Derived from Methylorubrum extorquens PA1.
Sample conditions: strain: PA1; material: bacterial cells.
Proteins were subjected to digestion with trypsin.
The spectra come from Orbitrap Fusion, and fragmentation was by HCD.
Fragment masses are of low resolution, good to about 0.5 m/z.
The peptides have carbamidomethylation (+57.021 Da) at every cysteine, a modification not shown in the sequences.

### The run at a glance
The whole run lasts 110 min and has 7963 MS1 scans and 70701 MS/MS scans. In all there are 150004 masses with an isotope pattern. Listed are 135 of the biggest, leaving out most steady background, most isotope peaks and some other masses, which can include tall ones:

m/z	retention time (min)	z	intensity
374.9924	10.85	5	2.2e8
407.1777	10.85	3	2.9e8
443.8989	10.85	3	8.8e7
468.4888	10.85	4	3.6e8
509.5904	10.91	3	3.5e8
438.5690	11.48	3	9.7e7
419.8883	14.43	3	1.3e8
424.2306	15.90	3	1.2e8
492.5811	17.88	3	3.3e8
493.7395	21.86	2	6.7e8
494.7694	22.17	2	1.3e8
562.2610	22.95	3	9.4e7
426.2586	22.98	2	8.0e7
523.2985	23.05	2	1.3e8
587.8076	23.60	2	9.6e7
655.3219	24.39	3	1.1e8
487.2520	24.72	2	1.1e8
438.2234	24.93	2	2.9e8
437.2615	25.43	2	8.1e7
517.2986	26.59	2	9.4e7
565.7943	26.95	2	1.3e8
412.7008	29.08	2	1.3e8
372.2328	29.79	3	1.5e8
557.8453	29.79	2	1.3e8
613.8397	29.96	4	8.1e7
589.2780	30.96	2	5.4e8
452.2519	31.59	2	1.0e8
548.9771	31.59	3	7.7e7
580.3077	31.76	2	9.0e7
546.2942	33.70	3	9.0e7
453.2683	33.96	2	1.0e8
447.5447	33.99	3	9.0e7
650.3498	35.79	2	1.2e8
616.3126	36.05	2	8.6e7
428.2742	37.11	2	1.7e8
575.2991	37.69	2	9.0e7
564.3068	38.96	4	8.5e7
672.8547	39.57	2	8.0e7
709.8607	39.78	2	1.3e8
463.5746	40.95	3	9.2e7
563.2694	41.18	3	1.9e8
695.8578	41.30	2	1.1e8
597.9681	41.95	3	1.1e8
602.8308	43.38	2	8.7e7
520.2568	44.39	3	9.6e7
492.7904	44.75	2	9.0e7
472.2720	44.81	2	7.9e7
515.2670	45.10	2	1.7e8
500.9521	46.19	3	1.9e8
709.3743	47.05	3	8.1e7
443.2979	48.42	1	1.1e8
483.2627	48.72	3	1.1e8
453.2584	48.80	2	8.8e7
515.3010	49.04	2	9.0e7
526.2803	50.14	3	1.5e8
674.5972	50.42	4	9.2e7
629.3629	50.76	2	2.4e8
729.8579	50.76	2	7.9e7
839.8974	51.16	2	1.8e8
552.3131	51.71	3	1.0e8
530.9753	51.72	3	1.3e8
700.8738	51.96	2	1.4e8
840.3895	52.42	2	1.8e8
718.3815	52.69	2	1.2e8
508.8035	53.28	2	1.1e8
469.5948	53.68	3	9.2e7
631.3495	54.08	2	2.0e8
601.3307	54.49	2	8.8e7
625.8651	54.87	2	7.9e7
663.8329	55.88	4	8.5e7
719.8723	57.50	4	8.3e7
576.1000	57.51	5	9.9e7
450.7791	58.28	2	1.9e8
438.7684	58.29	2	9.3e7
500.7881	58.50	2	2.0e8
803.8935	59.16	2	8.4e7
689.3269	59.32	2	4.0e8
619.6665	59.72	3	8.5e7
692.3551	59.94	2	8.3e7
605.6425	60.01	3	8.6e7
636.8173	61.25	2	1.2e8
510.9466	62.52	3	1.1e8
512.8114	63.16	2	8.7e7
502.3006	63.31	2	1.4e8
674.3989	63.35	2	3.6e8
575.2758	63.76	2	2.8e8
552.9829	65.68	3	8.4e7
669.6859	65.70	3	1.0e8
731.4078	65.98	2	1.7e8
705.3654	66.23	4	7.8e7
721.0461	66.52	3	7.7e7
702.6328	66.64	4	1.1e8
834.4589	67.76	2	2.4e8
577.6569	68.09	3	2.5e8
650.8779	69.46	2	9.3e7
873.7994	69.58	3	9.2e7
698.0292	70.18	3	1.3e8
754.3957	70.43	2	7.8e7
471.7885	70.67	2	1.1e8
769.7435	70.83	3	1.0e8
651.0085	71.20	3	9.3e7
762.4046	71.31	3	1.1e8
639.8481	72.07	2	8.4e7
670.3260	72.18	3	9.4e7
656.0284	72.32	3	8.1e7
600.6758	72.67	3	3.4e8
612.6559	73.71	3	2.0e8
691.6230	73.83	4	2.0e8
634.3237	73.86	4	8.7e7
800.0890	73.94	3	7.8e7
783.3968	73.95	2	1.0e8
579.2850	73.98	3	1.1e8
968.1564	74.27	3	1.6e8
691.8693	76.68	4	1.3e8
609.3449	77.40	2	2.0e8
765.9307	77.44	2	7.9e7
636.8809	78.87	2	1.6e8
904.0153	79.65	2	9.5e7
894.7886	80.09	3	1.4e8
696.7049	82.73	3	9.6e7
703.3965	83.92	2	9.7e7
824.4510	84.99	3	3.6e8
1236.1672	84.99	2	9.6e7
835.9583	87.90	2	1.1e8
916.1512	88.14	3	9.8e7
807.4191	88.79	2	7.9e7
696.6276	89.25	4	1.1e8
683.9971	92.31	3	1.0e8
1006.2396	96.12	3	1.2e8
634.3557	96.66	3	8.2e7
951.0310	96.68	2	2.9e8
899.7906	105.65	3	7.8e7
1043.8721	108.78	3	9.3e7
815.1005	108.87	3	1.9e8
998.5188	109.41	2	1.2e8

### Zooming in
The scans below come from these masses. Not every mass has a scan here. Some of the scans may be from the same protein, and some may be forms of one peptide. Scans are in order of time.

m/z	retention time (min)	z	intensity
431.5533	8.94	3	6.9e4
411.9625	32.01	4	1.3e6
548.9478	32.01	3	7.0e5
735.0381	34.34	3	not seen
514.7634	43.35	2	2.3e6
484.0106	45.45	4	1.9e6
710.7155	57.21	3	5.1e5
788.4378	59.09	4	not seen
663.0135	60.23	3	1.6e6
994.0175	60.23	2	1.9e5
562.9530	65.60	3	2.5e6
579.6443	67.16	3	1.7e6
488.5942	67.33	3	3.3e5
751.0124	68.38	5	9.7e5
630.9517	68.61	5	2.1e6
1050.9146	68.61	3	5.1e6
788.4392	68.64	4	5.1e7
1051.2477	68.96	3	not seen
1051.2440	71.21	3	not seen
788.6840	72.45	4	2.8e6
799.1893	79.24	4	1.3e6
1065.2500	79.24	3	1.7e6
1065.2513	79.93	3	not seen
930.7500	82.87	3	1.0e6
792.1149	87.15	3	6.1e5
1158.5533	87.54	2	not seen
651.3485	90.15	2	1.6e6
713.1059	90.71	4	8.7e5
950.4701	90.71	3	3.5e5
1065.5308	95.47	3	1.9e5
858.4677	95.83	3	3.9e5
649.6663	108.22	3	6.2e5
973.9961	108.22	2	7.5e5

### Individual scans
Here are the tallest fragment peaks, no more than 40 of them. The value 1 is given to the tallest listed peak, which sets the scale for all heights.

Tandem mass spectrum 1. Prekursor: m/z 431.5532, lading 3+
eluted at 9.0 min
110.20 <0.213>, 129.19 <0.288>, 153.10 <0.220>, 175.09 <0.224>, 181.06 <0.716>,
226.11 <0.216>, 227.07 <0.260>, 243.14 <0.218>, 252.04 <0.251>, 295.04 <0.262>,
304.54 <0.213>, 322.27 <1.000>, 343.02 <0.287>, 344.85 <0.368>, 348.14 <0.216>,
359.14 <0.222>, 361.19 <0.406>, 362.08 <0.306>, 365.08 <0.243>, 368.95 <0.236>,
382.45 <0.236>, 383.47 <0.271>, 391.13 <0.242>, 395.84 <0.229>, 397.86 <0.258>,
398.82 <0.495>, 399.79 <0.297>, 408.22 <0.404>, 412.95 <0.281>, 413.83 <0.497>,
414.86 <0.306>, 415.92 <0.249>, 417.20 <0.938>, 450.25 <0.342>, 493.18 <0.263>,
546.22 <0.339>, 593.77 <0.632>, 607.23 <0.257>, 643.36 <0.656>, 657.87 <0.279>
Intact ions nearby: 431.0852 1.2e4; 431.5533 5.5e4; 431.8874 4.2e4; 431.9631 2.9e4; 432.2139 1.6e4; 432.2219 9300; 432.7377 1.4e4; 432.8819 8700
Best match: [+43.0058]-HNLQNPENKR
Assignment confidence: 0.85
Could also be: none found
Fragment assignments:
322.27 y5++
417.20 y3
181.06 b1
643.36 y5
408.22 b3
546.22 y4
295.04 b2
391.13 b3-NH3
175.09 y1
153.10 a1

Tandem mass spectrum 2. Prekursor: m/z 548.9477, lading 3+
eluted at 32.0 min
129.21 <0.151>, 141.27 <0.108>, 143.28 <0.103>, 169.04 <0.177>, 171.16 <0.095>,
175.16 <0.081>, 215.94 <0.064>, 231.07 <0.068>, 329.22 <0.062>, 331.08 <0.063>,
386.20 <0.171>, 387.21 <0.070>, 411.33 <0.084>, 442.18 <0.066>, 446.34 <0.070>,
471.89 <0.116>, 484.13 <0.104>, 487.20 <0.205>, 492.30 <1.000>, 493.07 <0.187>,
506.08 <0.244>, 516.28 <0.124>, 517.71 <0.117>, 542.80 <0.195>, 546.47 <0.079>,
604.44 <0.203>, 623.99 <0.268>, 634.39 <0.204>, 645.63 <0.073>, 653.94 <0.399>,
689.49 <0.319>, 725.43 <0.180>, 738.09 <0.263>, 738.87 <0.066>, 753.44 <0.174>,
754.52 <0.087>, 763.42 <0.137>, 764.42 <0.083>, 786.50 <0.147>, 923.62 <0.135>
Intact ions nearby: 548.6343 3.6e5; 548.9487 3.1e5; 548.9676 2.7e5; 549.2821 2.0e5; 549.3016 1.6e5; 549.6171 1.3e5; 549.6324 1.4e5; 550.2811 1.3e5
Best match: VAPAVANVHMEDVHR
Assignment confidence: 0.99
Could also be: none found
Fragment assignments:
492.30 y13+++
653.94 y11++
689.49 y12++
738.09 y13++
604.44 y10++
786.50 y6
923.62 y7
516.28 y14+++
171.16 b2
411.33 y3
175.16 y1

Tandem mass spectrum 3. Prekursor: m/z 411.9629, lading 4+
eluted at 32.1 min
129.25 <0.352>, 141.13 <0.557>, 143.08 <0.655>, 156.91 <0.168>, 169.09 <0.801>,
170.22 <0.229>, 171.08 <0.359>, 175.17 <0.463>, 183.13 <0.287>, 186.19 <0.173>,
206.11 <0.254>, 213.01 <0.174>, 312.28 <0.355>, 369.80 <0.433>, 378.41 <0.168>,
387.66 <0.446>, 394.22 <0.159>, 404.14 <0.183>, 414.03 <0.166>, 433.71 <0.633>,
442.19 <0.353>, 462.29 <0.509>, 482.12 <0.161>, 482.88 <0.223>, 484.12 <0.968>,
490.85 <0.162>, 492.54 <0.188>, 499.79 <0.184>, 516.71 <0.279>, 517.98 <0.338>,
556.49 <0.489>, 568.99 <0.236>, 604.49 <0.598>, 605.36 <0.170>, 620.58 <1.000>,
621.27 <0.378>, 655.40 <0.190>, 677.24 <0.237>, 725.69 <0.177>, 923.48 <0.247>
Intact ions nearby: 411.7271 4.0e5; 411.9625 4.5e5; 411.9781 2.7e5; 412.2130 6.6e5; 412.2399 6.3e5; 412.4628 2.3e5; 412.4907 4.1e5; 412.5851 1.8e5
Same neutral mass as scan 2, at another charge and at about the same time. Shared peaks include that scan's b2, y1, y7, y10++ and y13+++.
Best match: VAPAVANVHMEDVHR
Assignment confidence: 0.99
Could also be: none found
Fragment assignments:
143.08 a2
604.49 y10++
462.29 y7++
175.17 y1
171.08 b2
312.28 y2 or b7++
206.11 y3++
923.48 y7
568.99 y9++
655.40 y5
492.54 y13+++
156.91 y2++

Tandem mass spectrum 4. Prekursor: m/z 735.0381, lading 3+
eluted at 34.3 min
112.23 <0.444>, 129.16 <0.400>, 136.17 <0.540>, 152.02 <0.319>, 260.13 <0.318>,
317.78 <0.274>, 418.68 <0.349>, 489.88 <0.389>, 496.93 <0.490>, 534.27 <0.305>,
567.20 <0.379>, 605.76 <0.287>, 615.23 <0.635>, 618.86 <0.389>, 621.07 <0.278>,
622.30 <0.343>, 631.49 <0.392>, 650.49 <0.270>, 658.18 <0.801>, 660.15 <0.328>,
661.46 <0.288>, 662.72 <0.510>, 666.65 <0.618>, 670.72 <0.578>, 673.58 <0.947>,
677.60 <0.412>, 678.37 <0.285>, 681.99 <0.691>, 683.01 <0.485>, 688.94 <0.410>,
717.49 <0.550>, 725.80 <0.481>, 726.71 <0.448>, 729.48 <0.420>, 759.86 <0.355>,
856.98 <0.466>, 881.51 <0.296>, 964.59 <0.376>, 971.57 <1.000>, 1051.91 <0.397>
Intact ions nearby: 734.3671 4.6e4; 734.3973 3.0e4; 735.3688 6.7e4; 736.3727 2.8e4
Best match: no reliable match

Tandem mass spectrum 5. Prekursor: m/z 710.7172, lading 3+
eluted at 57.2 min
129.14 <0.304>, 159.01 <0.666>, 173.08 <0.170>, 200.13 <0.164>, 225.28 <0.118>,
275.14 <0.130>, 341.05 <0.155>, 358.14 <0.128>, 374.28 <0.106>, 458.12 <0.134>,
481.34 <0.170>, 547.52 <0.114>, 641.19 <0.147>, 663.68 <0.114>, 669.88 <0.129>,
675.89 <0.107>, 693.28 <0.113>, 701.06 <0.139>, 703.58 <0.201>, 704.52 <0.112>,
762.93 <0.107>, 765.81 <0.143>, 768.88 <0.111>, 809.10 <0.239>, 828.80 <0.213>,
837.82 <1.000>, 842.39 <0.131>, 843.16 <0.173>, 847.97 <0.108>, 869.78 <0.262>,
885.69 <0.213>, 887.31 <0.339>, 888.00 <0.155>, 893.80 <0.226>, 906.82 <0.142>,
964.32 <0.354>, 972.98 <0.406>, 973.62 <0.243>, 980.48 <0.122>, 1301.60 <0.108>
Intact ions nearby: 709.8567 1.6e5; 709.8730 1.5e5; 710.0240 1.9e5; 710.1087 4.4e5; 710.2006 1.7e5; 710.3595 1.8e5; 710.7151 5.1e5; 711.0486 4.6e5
Best match: SVGNVGSGTLGAALDRWDVKK
Assignment confidence: 0.90
Could also be: none found
Fragment assignments:
837.82 y16++
159.01 W immonium
972.98 y19++
887.31 y17++
129.14 y1-H2O
809.10 y15++
341.05 b4-NH3
641.19 b8-NH3 or b15-H2O++
765.81 y14++
458.12 y12+++
275.14 y2
358.14 b4
374.28 y3

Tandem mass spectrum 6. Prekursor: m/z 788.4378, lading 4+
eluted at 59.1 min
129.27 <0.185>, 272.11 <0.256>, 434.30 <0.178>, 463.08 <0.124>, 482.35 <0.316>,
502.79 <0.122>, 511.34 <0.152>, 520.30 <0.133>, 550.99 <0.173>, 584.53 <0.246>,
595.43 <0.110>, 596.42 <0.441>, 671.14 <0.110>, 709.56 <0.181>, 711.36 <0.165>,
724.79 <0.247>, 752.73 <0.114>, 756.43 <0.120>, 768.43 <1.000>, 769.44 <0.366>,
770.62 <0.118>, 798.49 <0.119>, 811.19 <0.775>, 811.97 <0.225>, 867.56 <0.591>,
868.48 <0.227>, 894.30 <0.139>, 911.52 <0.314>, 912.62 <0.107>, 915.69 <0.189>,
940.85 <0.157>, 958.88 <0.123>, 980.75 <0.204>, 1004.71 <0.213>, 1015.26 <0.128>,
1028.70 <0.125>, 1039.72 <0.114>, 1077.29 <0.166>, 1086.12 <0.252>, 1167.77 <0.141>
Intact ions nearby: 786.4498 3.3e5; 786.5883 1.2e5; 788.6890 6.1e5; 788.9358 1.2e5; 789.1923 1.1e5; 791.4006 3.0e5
Best match: AASGTKPNALQQPLKPSPELAAIVGDNPLPR
Assignment confidence: 0.99
Could also be: none found
Fragment assignments:
768.43 y7
867.56 y8
596.42 y5
769.44 y7 M+1
482.35 y4
911.52 b10
272.11 y2
1086.12 b22++
724.79 b22+++
584.53 b12++
868.48 y8 M+1
980.75 y9
434.30 y8++
1077.29 b22-H2O++
711.36 y6
1167.77 b12
894.30 b18++
520.30 b11++
1015.26 b20++
958.88 b19++
502.79 b15+++
798.49 b9
1039.72 b11
595.43 b7-H2O
912.62 b10 M+1

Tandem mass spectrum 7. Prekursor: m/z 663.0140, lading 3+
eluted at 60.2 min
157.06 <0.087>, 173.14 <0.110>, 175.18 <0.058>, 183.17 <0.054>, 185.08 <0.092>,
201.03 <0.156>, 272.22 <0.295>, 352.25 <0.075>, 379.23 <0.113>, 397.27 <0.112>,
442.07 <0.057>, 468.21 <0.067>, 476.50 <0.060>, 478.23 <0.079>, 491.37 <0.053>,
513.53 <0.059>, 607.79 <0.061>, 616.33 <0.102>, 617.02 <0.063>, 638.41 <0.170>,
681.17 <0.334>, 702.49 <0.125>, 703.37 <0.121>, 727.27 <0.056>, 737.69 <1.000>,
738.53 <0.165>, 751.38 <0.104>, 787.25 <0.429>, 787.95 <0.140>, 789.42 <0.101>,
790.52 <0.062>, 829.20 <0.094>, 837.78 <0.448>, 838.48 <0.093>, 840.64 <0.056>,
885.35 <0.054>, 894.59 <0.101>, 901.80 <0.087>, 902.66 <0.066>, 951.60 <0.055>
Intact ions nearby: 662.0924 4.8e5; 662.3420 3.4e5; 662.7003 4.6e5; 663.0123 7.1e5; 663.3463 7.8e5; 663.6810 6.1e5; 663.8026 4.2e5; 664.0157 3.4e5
Best match: EALTVLEQEGFVRNEPR
Assignment confidence: 0.99
Could also be: none found
Fragment assignments:
737.69 y12++
837.78 y14++
787.25 y13++
681.17 y11++
272.22 y2
201.03 b2
397.27 b4-H2O
173.14 a2
616.33 y10++
157.06 y1-H2O
175.18 y1
183.17 b2-H2O

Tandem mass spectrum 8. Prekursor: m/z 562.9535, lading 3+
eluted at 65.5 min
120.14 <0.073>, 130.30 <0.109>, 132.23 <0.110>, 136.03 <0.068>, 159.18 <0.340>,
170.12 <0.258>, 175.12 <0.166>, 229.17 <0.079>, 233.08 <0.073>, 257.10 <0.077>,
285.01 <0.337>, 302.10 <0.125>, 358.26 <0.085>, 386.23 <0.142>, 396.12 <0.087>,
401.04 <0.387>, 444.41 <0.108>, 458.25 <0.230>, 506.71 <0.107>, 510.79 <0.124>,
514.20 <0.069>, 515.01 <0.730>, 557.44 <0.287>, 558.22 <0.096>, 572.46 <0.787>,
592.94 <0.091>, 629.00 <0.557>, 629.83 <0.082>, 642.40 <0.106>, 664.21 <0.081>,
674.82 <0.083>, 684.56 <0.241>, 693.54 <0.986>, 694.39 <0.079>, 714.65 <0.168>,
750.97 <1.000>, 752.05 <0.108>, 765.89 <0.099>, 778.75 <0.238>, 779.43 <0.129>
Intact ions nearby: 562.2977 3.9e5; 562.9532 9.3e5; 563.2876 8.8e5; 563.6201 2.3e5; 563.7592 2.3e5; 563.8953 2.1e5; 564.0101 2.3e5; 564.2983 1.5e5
Best match: WDELDLDREAGVIR
Assignment confidence: 0.99
Could also be: none found
Fragment assignments:
750.97 y13++
693.54 y12++
572.46 y10++
515.01 y9++
629.00 y11++
401.04 y7++
159.18 W immonium
684.56 y12-H2O++
458.25 y8++
175.12 y1
302.10 b2
444.41 y4 or b7++

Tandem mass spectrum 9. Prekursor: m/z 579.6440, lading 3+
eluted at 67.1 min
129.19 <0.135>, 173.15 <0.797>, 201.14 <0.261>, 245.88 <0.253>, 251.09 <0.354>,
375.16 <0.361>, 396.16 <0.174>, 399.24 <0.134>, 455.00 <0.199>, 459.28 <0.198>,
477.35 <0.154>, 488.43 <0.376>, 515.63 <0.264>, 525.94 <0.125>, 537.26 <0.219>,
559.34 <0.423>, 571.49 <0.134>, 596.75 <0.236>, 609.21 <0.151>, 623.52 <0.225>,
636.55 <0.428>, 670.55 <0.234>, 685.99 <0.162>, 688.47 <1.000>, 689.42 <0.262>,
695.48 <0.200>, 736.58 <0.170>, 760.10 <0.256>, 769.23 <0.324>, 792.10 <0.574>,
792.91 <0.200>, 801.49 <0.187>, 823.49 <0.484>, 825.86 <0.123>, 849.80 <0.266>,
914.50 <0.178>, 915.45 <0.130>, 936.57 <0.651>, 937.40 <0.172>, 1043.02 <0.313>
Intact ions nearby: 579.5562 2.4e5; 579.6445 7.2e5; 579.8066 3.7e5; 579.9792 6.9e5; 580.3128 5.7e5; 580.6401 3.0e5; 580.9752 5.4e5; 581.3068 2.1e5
Best match: SIEEHVQIIEALEAR
Assignment confidence: 0.99
Could also be: none found
Fragment assignments:
688.47 y6
173.15 a2
936.57 b8
823.49 b7
559.34 y5
488.43 y4
375.16 y3
769.23 y13++
689.42 y6 M+1
201.14 b2
760.10 y13-H2O++
670.55 y6-H2O
695.48 b6
459.28 b4
801.49 y7
914.50 y8
937.40 b8 M+1
571.49 y10++
915.45 y8 M+1
825.86 y14++

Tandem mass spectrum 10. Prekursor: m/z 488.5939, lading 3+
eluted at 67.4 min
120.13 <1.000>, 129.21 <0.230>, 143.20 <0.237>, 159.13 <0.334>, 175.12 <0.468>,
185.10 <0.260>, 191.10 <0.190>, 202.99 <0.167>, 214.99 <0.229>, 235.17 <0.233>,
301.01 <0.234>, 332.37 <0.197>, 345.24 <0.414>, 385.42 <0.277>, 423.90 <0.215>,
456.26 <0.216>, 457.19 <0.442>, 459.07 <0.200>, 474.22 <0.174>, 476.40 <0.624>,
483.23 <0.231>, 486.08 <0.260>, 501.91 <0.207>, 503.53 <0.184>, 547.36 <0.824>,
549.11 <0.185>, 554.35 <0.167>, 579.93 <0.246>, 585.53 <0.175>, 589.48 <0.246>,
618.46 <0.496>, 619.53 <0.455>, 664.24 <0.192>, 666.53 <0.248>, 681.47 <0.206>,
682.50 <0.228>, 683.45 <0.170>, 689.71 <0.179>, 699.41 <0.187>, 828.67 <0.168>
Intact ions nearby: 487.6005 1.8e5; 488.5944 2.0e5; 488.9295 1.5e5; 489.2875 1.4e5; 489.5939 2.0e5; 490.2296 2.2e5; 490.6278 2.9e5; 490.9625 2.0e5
Best match: ELKDAAAFAAMIGR
Assignment confidence: 0.99
Could also be: none found
Fragment assignments:
120.13 F immonium
547.36 y5
476.40 y4
618.46 y6
175.12 y1
345.24 y3
423.90 b8++
699.41 b7

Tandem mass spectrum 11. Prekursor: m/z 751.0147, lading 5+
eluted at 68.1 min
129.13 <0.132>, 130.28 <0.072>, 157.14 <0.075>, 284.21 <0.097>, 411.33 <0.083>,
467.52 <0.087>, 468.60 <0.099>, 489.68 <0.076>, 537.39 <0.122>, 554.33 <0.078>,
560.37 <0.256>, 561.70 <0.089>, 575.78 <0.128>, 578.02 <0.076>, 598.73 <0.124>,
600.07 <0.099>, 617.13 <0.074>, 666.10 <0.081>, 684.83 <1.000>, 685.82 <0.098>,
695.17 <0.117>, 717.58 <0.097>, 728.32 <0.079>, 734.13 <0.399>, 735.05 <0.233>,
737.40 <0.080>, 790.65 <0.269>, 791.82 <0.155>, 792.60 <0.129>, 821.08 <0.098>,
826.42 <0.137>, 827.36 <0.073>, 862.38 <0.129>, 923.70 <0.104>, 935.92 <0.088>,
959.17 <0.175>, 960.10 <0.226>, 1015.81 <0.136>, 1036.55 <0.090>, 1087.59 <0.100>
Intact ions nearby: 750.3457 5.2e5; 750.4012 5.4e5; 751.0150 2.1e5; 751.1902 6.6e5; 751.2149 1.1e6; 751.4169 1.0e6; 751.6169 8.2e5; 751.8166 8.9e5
Best match: AASGTKPN[+0.9840]ALQQPLKPSPELAAIVGDNPLPRGEVVSK
Assignment confidence: 0.35
Could also be: AASGTKPNALQQPLKPSPELAAIVGDN[+0.9840]PLPRGEVVSK 0.25
Localization is not certain.
Fragment assignments, assuming the first:
684.83 y13++
734.13 y14++
790.65 y15++
959.17 b19++
1015.81 b20++
129.13 y1-H2O
728.32 b8

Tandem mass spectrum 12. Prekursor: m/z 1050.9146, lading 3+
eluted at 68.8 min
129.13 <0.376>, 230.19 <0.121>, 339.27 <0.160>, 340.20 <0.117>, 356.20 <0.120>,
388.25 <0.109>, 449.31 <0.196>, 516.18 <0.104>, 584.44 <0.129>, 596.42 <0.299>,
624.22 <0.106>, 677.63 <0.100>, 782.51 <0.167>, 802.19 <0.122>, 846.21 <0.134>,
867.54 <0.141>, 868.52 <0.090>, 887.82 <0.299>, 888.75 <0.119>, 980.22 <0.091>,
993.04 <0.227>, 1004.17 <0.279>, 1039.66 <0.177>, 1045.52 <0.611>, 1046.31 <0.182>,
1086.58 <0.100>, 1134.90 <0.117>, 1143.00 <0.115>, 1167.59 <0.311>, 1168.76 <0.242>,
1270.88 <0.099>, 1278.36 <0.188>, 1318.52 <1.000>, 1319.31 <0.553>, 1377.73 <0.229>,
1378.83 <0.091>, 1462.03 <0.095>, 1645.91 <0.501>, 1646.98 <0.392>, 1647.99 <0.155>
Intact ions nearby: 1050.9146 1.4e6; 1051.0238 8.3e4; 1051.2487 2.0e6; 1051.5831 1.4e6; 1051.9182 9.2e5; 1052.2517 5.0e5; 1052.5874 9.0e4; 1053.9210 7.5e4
The same neutral mass as scan 6, in a different charge state, but 10 min later. The peaks in common include scan 6's b11, b12, b12++, b22++, y5 and y8.
Best match: AASGTKPNALQQPLKPSPELAAIVGDNPLPR
Assignment confidence: 0.90
Could also be: none found
Fragment assignments:
1318.52 y25++
1645.91 y16
1646.98 y16 M+1
1167.59 b12
596.42 y5
887.82 y17++
1168.76 b12 M+1
1377.73 b14
993.04 y19++ or b30+++
1278.36 b26++
1039.66 b11
867.54 y8
584.44 b12++
802.19 b16++
230.19 b3
356.20 y6++
1143.00 b23++
388.25 b5
1086.58 b22++
1378.83 b14 M+1
868.52 y8 M+1

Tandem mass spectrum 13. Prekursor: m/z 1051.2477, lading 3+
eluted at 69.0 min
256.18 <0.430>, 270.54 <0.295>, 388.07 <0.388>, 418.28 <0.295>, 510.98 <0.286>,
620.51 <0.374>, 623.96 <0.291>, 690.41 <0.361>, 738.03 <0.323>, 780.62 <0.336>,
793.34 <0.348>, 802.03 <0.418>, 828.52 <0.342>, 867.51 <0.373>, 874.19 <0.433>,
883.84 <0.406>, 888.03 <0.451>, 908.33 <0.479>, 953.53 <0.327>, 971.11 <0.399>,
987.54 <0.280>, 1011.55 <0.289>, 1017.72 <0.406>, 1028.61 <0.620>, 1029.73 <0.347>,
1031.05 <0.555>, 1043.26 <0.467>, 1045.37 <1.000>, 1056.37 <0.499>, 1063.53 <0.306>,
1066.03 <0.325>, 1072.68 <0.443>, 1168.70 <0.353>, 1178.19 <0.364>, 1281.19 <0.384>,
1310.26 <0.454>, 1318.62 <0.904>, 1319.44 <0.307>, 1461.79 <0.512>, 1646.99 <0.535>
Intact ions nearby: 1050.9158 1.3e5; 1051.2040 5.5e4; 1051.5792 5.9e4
Best match: no reliable match

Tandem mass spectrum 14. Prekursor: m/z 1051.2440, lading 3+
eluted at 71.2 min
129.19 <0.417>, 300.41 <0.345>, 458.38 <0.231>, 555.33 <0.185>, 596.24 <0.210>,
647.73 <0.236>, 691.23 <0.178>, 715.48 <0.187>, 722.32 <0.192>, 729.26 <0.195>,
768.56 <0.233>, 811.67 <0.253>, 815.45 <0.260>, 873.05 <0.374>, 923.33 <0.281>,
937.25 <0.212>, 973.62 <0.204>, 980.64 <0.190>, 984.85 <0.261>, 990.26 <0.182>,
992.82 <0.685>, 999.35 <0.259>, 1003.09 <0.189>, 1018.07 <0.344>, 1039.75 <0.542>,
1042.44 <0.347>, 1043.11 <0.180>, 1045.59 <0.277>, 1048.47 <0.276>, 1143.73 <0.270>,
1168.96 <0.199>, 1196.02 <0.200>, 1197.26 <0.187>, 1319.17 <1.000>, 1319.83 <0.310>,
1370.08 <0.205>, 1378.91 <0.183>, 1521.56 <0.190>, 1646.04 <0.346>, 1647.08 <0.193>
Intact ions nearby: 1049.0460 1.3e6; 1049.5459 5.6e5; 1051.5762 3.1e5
Best match: AASGTKPNALQQ[+0.9840]PLKPSPELAAIVGDNPLPR
Assignment confidence: 0.30
Could also be: AASGTKPN[+0.9840]ALQQPLKPSPELAAIVGDNPLPR 0.25; AASGTKPNALQ[+0.9840]QPLKPSPELAAIVGDNPLPR 0.10
Localization is not certain.
Fragment assignments, assuming the first:
1319.17 y25++
992.82 y19++
1039.75 b11
1042.44 b21-H2O++
1646.04 y16
923.33 b28+++
1045.59 precursor-H2O+++
1048.47 y20-H2O++
768.56 y7
596.24 y5 or b7-NH3
1168.96 y22-H2O++ or b12
1647.08 y16 M+1
980.64 y9
1378.91 b14

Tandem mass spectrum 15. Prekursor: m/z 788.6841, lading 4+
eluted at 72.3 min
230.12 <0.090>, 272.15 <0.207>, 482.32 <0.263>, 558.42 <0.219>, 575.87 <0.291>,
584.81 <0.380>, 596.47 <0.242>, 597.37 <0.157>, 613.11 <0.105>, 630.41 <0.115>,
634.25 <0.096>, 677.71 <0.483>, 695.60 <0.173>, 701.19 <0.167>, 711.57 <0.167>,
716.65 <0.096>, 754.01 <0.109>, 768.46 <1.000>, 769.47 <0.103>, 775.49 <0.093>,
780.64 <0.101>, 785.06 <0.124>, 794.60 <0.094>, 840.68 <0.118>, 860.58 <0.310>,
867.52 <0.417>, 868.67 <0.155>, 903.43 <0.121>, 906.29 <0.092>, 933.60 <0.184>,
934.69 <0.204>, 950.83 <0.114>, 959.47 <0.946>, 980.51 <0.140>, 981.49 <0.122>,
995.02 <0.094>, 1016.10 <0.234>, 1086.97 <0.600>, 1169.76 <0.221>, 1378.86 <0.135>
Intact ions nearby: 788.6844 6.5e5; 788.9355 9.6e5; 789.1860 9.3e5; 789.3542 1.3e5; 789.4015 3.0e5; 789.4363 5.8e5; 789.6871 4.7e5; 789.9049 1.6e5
Compared with scan 6, the neutral mass is about 0.99 Da heavier. Recurring here: scan 6's b12++, y2, y4, y5, y6, y7, y8 and y9.
Best match: AASGTKPN[+0.9840]ALQQPLKPSPELAAIVGDNPLPR
Assignment confidence: 0.55
Could also be: AASGTKPNALQ[+0.9840]QPLKPSPELAAIVGDNPLPR 0.20; AASGTKPNALQQ[+0.9840]PLKPSPELAAIVGDNPLPR 0.20
Localization is not certain.
Fragment assignments, assuming the first:
768.46 y7
959.47 b19++
1086.97 b22++
677.71 b20+++
867.52 y8
584.81 b12++
482.32 y4
596.47 y5
272.15 y2
711.57 y6
701.19 b21+++
868.67 y8 M+1
980.51 y9
1378.86 b14
754.01 b15++
769.47 y7 M+1
230.12 b3

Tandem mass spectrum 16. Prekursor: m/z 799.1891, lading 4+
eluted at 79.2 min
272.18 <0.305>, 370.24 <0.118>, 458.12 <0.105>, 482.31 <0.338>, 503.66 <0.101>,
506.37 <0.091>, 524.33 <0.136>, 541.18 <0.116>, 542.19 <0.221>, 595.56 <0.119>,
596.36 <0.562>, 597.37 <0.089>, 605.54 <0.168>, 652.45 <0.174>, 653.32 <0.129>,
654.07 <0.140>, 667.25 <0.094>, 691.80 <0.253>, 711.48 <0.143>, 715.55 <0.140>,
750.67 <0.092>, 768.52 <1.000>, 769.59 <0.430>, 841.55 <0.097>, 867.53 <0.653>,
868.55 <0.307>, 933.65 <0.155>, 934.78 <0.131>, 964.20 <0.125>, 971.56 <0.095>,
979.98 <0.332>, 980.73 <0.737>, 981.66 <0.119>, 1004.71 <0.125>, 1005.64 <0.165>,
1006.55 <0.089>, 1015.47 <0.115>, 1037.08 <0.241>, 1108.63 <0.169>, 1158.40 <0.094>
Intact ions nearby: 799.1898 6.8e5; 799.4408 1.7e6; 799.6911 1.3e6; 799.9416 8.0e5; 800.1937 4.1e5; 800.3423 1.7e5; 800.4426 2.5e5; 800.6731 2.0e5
Best match: [+43.0058]-AASGTKPNALQQPLKPSPELAAIVGDNPLPR
Assignment confidence: 0.35
Could also be: none found
Fragment assignments:
768.52 y7
980.73 y9
867.53 y8
596.36 y5
769.59 y7 M+1
482.31 y4
979.98 b19++
868.55 y8 M+1
272.18 y2
691.80 b20+++
542.19 b11++ or b6-NH3
711.48 y6
981.66 y9 M+1
841.55 b9
597.37 y5 M+1

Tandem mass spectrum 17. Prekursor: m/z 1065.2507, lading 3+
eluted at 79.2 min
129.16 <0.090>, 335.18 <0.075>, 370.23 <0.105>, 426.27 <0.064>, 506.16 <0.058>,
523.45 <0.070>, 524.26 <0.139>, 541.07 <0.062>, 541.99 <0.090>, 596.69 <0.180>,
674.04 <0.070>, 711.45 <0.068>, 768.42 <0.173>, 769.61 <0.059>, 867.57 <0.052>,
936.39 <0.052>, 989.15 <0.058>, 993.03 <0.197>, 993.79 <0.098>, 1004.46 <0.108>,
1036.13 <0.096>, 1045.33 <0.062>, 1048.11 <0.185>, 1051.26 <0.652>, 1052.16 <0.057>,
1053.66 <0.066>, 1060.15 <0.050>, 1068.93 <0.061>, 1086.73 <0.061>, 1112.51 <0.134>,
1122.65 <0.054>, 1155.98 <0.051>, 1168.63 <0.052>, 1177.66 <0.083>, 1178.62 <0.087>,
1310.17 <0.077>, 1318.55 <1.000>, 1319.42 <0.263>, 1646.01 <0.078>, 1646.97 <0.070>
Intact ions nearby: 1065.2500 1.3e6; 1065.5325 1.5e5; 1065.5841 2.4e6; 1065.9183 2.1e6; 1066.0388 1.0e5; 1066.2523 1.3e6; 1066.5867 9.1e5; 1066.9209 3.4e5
Best match: [+43.0058]-AASGTKPNALQQPLKPSPELAAIVGDNPLPR
Assignment confidence: 0.20
Could also be: AASGTK[+43.0058]PNALQQPLKPSPELAAIVGDNPLPR 0.10
Localization is not certain.
Fragment assignments, assuming the first:
1318.55 y25++
1051.26 y10
993.03 y19++
596.69 y5 or b12-H2O++
768.42 y7
1112.51 y21-NH3++
541.99 b11++
1177.66 y22++
711.45 y6
769.61 y7 M+1
1052.16 y10 M+1
1122.65 y11
867.57 y8

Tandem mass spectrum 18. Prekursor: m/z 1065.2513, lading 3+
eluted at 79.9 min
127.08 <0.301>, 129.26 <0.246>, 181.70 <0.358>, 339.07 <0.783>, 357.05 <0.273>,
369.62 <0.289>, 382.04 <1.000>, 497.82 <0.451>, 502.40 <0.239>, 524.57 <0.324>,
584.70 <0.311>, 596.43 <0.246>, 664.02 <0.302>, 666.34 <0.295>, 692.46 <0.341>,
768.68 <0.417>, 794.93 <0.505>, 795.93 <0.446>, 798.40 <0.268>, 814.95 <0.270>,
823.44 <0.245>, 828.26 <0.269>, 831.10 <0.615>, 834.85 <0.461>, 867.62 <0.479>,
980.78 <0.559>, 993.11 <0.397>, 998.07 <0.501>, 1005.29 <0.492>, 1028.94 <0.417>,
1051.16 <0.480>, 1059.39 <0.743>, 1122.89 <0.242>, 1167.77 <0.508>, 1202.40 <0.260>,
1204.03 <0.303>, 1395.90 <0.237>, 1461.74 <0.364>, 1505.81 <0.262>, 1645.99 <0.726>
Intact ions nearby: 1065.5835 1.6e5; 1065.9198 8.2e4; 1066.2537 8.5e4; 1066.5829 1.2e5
Best match: AASGTKPNALQQPLK[+43.0058]PSPELAAIVGDNPLPR
Assignment confidence: 0.40
Could also be: none found
Fragment assignments:
1059.39 precursor-H2O+++
1645.99 y16 or b16
980.78 y9
1167.77 b12
867.62 y8
768.68 y7
1461.74 y14 or b29++
584.70 b12++
798.40 b9
596.43 y5
1122.89 y11

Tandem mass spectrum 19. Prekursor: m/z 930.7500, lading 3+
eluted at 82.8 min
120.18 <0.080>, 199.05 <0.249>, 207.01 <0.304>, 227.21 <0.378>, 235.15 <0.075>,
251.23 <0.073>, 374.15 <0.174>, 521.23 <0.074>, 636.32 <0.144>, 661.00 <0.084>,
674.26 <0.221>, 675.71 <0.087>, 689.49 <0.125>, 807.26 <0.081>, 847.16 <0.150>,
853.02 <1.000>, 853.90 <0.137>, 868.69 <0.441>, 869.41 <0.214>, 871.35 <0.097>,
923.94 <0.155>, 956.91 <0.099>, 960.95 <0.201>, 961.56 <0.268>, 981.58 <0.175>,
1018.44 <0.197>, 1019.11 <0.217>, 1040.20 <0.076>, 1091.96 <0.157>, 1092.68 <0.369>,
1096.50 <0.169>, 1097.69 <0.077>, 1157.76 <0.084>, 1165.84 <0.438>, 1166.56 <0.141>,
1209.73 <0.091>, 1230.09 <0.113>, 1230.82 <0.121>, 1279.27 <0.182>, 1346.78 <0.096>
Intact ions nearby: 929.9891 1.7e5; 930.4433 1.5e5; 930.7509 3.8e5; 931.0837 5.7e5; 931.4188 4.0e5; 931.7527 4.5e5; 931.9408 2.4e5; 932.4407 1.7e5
Best match: SFPEFFDGQPYEHLDEYSEANIR
Assignment confidence: 0.99
Could also be: none found
Fragment assignments:
853.02 y21+++
868.69 y14++
1165.84 y19++
207.01 a2
674.26 y11++
960.95 y16++ or b16-H2O++
1018.44 y17++
981.58 y8
1096.50 y9
1091.96 y18++
689.49 y6
1230.09 y20++
1346.78 y11
1209.73 y10
120.18 F immonium
1097.69 y9 M+1
235.15 b2

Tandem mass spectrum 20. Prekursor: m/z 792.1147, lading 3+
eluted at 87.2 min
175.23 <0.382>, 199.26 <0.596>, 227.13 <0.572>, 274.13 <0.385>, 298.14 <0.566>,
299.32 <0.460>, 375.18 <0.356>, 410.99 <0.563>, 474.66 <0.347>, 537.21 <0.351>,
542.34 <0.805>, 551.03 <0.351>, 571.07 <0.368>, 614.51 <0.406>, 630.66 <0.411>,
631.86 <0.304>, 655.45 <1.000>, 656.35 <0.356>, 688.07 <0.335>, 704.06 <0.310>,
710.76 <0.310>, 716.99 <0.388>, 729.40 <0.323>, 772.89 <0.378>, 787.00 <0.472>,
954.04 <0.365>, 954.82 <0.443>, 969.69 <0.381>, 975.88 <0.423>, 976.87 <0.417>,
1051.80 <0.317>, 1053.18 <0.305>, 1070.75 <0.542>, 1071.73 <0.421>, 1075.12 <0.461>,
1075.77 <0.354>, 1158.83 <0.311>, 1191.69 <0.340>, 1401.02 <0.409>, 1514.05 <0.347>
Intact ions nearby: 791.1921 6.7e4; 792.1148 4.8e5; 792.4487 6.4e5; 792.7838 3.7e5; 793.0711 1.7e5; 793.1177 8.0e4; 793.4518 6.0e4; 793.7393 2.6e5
Best match: IIALGHSAVITDLTSNLLMHVR
Assignment confidence: 0.99
Could also be: none found
Fragment assignments:
655.45 y5
542.34 y4
199.26 a2
227.13 b2
298.14 b3
1070.75 y9
1071.73 y9 M+1
716.99 y20+++
274.13 y2
175.23 y1
969.69 y8
954.04 y17++
656.35 y5 M+1
1191.69 b12

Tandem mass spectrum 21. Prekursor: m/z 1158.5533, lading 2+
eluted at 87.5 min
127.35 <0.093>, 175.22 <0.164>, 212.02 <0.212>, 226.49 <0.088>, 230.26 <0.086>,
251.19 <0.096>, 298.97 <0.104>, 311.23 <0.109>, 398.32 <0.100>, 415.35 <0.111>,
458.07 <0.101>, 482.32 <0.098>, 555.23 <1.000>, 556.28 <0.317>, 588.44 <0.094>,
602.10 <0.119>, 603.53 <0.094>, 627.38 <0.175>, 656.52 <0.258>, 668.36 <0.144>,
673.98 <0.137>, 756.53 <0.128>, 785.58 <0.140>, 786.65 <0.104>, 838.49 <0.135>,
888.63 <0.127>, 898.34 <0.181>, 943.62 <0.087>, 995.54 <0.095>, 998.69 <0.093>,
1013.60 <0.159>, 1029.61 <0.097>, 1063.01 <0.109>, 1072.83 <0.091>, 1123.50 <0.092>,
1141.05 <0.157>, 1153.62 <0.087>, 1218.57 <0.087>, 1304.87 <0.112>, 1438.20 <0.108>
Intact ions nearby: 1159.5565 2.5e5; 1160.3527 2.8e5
Best match: GLDEAGGIGELSGFDIETPPADR
Assignment confidence: 0.90
Could also be: none found
Fragment assignments:
555.23 y5
556.28 y5 M+1
656.52 y6
898.34 y8
175.22 y1
1013.60 y9
785.58 y7
1304.87 y12
415.35 b4
995.54 y9-H2O

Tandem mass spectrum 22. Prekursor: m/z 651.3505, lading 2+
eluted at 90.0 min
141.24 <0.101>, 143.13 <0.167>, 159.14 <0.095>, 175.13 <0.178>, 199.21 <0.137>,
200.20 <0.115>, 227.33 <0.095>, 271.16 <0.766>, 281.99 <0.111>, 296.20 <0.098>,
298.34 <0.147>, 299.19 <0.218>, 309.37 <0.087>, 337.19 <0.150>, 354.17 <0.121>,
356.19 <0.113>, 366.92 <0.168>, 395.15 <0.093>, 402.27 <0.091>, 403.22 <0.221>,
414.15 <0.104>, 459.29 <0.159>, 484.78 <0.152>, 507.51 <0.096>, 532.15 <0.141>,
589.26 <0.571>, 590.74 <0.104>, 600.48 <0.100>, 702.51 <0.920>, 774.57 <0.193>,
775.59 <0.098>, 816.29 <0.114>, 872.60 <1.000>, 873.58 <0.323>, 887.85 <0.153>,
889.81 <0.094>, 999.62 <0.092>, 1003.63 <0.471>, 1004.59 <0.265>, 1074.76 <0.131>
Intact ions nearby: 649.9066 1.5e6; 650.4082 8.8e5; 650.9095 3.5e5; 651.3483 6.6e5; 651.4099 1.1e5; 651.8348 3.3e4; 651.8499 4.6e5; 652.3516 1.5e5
Best match: AGGIMGILGELDR
Assignment confidence: 0.99
Could also be: none found
Fragment assignments:
872.60 y8
702.51 y6
271.16 a4
589.26 y5
1003.63 y9
873.58 y8 M+1
1004.59 y9 M+1
403.22 y3
299.19 b4
175.13 y1
459.29 a6
532.15 y4
600.48 b7
402.27 a5

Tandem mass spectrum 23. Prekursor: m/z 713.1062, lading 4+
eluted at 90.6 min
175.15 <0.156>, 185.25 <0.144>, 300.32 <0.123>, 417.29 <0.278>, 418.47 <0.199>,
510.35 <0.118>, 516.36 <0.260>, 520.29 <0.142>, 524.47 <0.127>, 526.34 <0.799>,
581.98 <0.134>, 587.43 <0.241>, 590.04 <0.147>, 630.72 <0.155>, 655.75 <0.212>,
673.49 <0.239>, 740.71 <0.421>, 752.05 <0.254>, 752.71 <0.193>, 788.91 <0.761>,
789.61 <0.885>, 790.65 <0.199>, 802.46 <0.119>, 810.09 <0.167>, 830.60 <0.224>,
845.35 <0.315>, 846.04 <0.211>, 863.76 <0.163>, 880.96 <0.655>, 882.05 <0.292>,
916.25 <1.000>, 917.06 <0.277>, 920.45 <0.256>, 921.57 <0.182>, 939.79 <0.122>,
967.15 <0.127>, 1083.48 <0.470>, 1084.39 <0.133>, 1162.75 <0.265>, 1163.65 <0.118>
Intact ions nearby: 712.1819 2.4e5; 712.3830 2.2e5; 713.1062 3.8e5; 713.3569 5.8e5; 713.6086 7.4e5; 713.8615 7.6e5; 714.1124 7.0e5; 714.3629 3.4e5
Best match: KFDLVDAMVAAADDRVSDEDVAVIER
Assignment confidence: 0.90
Could also be: none found
Fragment assignments:
916.25 y17++
789.61 b7
845.35 y15++
417.29 y3
516.36 y4
920.45 b8
752.05 y13++
587.43 y5
790.65 b7 M+1
921.57 b8 M+1
810.09 b15++
175.15 y1
510.35 b9++

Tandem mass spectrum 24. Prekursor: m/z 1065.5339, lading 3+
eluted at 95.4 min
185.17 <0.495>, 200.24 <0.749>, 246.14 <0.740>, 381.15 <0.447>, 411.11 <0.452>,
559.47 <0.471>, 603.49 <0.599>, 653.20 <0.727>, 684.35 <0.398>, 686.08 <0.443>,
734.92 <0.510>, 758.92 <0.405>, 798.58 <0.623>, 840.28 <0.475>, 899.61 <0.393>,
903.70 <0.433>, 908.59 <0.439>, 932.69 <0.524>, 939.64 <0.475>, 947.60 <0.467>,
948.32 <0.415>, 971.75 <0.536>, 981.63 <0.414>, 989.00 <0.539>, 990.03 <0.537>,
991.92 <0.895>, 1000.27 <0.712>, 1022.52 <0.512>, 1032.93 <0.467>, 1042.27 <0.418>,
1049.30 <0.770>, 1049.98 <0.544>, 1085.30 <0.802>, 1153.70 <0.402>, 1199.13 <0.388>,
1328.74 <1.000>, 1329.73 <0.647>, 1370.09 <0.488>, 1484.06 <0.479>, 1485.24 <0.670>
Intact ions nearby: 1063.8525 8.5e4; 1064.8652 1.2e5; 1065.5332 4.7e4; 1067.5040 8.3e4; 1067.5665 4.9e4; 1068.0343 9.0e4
Best match: no reliable match

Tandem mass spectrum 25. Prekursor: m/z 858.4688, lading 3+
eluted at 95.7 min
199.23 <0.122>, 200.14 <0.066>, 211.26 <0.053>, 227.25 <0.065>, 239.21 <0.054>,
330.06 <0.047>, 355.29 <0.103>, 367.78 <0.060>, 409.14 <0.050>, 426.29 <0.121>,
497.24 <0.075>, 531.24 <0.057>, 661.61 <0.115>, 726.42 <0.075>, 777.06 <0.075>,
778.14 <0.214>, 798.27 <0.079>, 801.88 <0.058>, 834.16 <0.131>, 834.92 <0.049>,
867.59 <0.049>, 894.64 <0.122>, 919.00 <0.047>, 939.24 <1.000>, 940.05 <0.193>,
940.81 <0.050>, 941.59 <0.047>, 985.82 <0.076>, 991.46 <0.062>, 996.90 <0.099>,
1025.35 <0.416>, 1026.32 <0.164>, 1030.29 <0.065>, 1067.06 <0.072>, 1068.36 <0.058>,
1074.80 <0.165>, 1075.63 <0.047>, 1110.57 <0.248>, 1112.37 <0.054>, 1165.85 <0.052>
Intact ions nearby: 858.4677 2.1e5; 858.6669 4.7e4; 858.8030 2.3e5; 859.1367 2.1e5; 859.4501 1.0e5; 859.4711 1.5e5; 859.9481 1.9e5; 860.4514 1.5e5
Best match: LLQAVGDPLLGWTSIDGRPFYVR
Assignment confidence: 0.90
Could also be: none found
Fragment assignments:
939.24 y16++
1025.35 y18++
1110.57 y20++
1074.80 y19++
834.16 y14++
894.64 y7
199.23 a2
426.29 b4
355.29 b3
996.90 y17++
726.42 b14++
227.25 b2
991.46 y8-H2O

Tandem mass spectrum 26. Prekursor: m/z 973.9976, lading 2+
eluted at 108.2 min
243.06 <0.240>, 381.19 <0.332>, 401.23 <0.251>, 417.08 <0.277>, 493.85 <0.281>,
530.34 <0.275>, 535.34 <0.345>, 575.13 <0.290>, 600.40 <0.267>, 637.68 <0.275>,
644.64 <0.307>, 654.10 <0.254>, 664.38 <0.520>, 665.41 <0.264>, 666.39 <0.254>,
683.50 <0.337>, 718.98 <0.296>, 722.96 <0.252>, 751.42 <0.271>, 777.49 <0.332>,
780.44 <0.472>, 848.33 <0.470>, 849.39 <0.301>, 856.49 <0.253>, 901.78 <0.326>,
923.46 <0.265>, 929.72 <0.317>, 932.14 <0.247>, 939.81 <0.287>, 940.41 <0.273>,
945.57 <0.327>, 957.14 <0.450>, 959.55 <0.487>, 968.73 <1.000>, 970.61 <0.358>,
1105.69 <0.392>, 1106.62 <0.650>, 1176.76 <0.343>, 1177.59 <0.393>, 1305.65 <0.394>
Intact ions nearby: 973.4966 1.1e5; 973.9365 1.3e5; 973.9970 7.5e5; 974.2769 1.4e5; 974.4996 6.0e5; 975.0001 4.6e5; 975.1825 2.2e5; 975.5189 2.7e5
Best match: EIVGMIQAWAALESMAAR
Assignment confidence: 0.90
Could also be: none found
Fragment assignments:
664.38 y6
848.33 y8
1105.69 y10
535.34 y5
1176.76 y11
381.19 b4-H2O
777.49 y7
849.39 y8 M+1
530.34 b5
665.41 y6 M+1
243.06 b2

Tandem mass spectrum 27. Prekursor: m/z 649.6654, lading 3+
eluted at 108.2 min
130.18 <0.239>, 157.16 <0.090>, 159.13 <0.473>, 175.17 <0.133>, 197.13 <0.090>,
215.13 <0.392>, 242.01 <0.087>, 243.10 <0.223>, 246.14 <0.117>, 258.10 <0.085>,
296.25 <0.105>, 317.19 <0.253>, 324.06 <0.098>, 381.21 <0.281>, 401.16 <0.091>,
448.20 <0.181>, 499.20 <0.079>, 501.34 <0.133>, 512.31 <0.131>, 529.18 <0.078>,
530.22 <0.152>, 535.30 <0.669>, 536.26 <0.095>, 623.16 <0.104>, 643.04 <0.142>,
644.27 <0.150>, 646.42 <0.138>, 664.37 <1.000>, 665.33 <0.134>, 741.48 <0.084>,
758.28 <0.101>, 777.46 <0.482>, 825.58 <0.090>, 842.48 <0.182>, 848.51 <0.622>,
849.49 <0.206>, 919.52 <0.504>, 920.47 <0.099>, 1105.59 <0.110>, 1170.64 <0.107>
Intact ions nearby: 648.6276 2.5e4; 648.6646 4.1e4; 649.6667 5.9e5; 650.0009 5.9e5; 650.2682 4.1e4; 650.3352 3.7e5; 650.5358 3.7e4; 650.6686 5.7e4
Same neutral mass as scan 26, at another charge and at about the same time. Recurring here: that scan's b2, b5, y5, y6, y7, y8 and y10.
Best match: EIVGMIQAWAALESMAAR
Assignment confidence: 0.99
Could also be: none found
Fragment assignments:
664.37 y6
535.30 y5
848.51 y8
919.52 y9
777.46 y7
159.13 W immonium
215.13 a2
381.21 b4-H2O
317.19 y3
243.10 b2
849.49 y8 M+1
842.48 b8
448.20 y4
530.22 b5
646.42 y6-H2O
665.33 y6 M+1
175.17 y1
512.31 b5-H2O
246.14 y2
1105.59 y10
1170.64 b11
920.47 y9 M+1
536.26 y5 M+1
157.16 y1-H2O
741.48 b14-H2O++

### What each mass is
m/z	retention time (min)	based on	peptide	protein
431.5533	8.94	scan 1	[+43.0058]-HNLQNPENKR	DM2 domain-containing protein (A0A1S1P1F2)
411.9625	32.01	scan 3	VAPAVANVHMEDVHR	ilvD
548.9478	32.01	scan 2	VAPAVANVHMEDVHR	ilvD
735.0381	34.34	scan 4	no label	-
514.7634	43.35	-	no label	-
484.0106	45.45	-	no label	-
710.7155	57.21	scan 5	SVGNVGSGTLGAALDRWDVKK	ilvD
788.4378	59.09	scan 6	AASGTKPNALQQPLKPSPELAAIVGDNPLPR	DM2 domain-containing protein (A0A1S1P1F2)
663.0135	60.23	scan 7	EALTVLEQEGFVRNEPR	Transcriptional regulator, GntR family (A0A2N9AVZ8)
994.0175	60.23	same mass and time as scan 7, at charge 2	EALTVLEQEGFVRNEPR	Transcriptional regulator, GntR family (A0A2N9AVZ8)
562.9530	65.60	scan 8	WDELDLDREAGVIR	ilvD
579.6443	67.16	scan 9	SIEEHVQIIEALEAR	Transcriptional regulator, GntR family (A0A2N9AVZ8)
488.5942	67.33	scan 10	ELKDAAAFAAMIGR	Metallophosphoesterase (A0AAX3WBZ2)
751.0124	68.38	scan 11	AASGTKPN[+0.9840]ALQQPLKPSPELAAIVGDNPLPRGEVVSK (only a guess)	DM2 domain-containing protein (A0A1S1P1F2), if the peptide is right
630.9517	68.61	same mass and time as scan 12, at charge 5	AASGTKPNALQQPLKPSPELAAIVGDNPLPR	DM2 domain-containing protein (A0A1S1P1F2)
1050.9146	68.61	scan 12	AASGTKPNALQQPLKPSPELAAIVGDNPLPR	DM2 domain-containing protein (A0A1S1P1F2)
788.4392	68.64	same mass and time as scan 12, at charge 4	AASGTKPNALQQPLKPSPELAAIVGDNPLPR	DM2 domain-containing protein (A0A1S1P1F2)
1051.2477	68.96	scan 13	no label	-
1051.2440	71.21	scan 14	AASGTKPNALQQ[+0.9840]PLKPSPELAAIVGDNPLPR (only a guess)	DM2 domain-containing protein (A0A1S1P1F2), if the peptide is right
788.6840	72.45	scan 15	AASGTKPN[+0.9840]ALQQPLKPSPELAAIVGDNPLPR (site uncertain)	DM2 domain-containing protein (A0A1S1P1F2)
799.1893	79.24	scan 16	[+43.0058]-AASGTKPNALQQPLKPSPELAAIVGDNPLPR (only a guess)	DM2 domain-containing protein (A0A1S1P1F2), if the peptide is right
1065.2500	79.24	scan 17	[+43.0058]-AASGTKPNALQQPLKPSPELAAIVGDNPLPR (only a guess)	DM2 domain-containing protein (A0A1S1P1F2), if the peptide is right
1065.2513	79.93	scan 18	AASGTKPNALQQPLK[+43.0058]PSPELAAIVGDNPLPR (only a guess)	DM2 domain-containing protein (A0A1S1P1F2), if the peptide is right
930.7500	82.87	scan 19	SFPEFFDGQPYEHLDEYSEANIR	Transcriptional regulator, GntR family (A0A2N9AVZ8)
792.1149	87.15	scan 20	IIALGHSAVITDLTSNLLMHVR	Transcriptional regulator, GntR family (A0A2N9AVZ8)
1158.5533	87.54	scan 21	GLDEAGGIGELSGFDIETPPADR	Metallophosphoesterase (A0AAX3WBZ2)
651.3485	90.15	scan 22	AGGIMGILGELDR	ilvD
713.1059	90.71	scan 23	KFDLVDAMVAAADDRVSDEDVAVIER	ilvD
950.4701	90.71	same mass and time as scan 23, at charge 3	KFDLVDAMVAAADDRVSDEDVAVIER	ilvD
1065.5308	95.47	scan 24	no label	-
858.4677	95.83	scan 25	LLQAVGDPLLGWTSIDGRPFYVR	DUF2252 domain-containing protein (A0AAX3WKI8)
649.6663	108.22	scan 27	EIVGMIQAWAALESMAAR	Transcriptional regulator, GntR family (A0A2N9AVZ8)
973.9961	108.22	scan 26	EIVGMIQAWAALESMAAR	Transcriptional regulator, GntR family (A0A2N9AVZ8)

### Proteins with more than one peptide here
- Scans 1, 6, 12 and 15: 2 peptides of DM2 domain-containing protein (BK022_22630, A0A1S1P1F2, Methylorubrum extorquens). These scans cover residues 25-55 and 69-78 of its 110 residues. Scans 11, 14, 16, 17 and 18 may belong here too.
- Scans 2, 3, 5, 8, 22 and 23: 5 peptides of Dihydroxy-acid dehydratase (ilvD, B7KQH7, Methylorubrum extorquens). These scans cover residues 161-186, 314-341, 348-368 and 397-410 of its 611 residues.
- Scans 7, 9, 19, 20, 26 and 27: 5 peptides of Transcriptional regulator, GntR family (TK0001_4912, A0A2N9AVZ8, Methylorubrum extorquens). These scans cover residues 82-98, 110-127, 144-166, 171-192 and 208-222 of its 250 residues.
- Scans 10 and 21: 2 peptides of Metallophosphoesterase (KEC54_16550, A0AAX3WBZ2, Methylorubrum extorquens). These scans cover residues 200-213 and 281-303 of its 315 residues.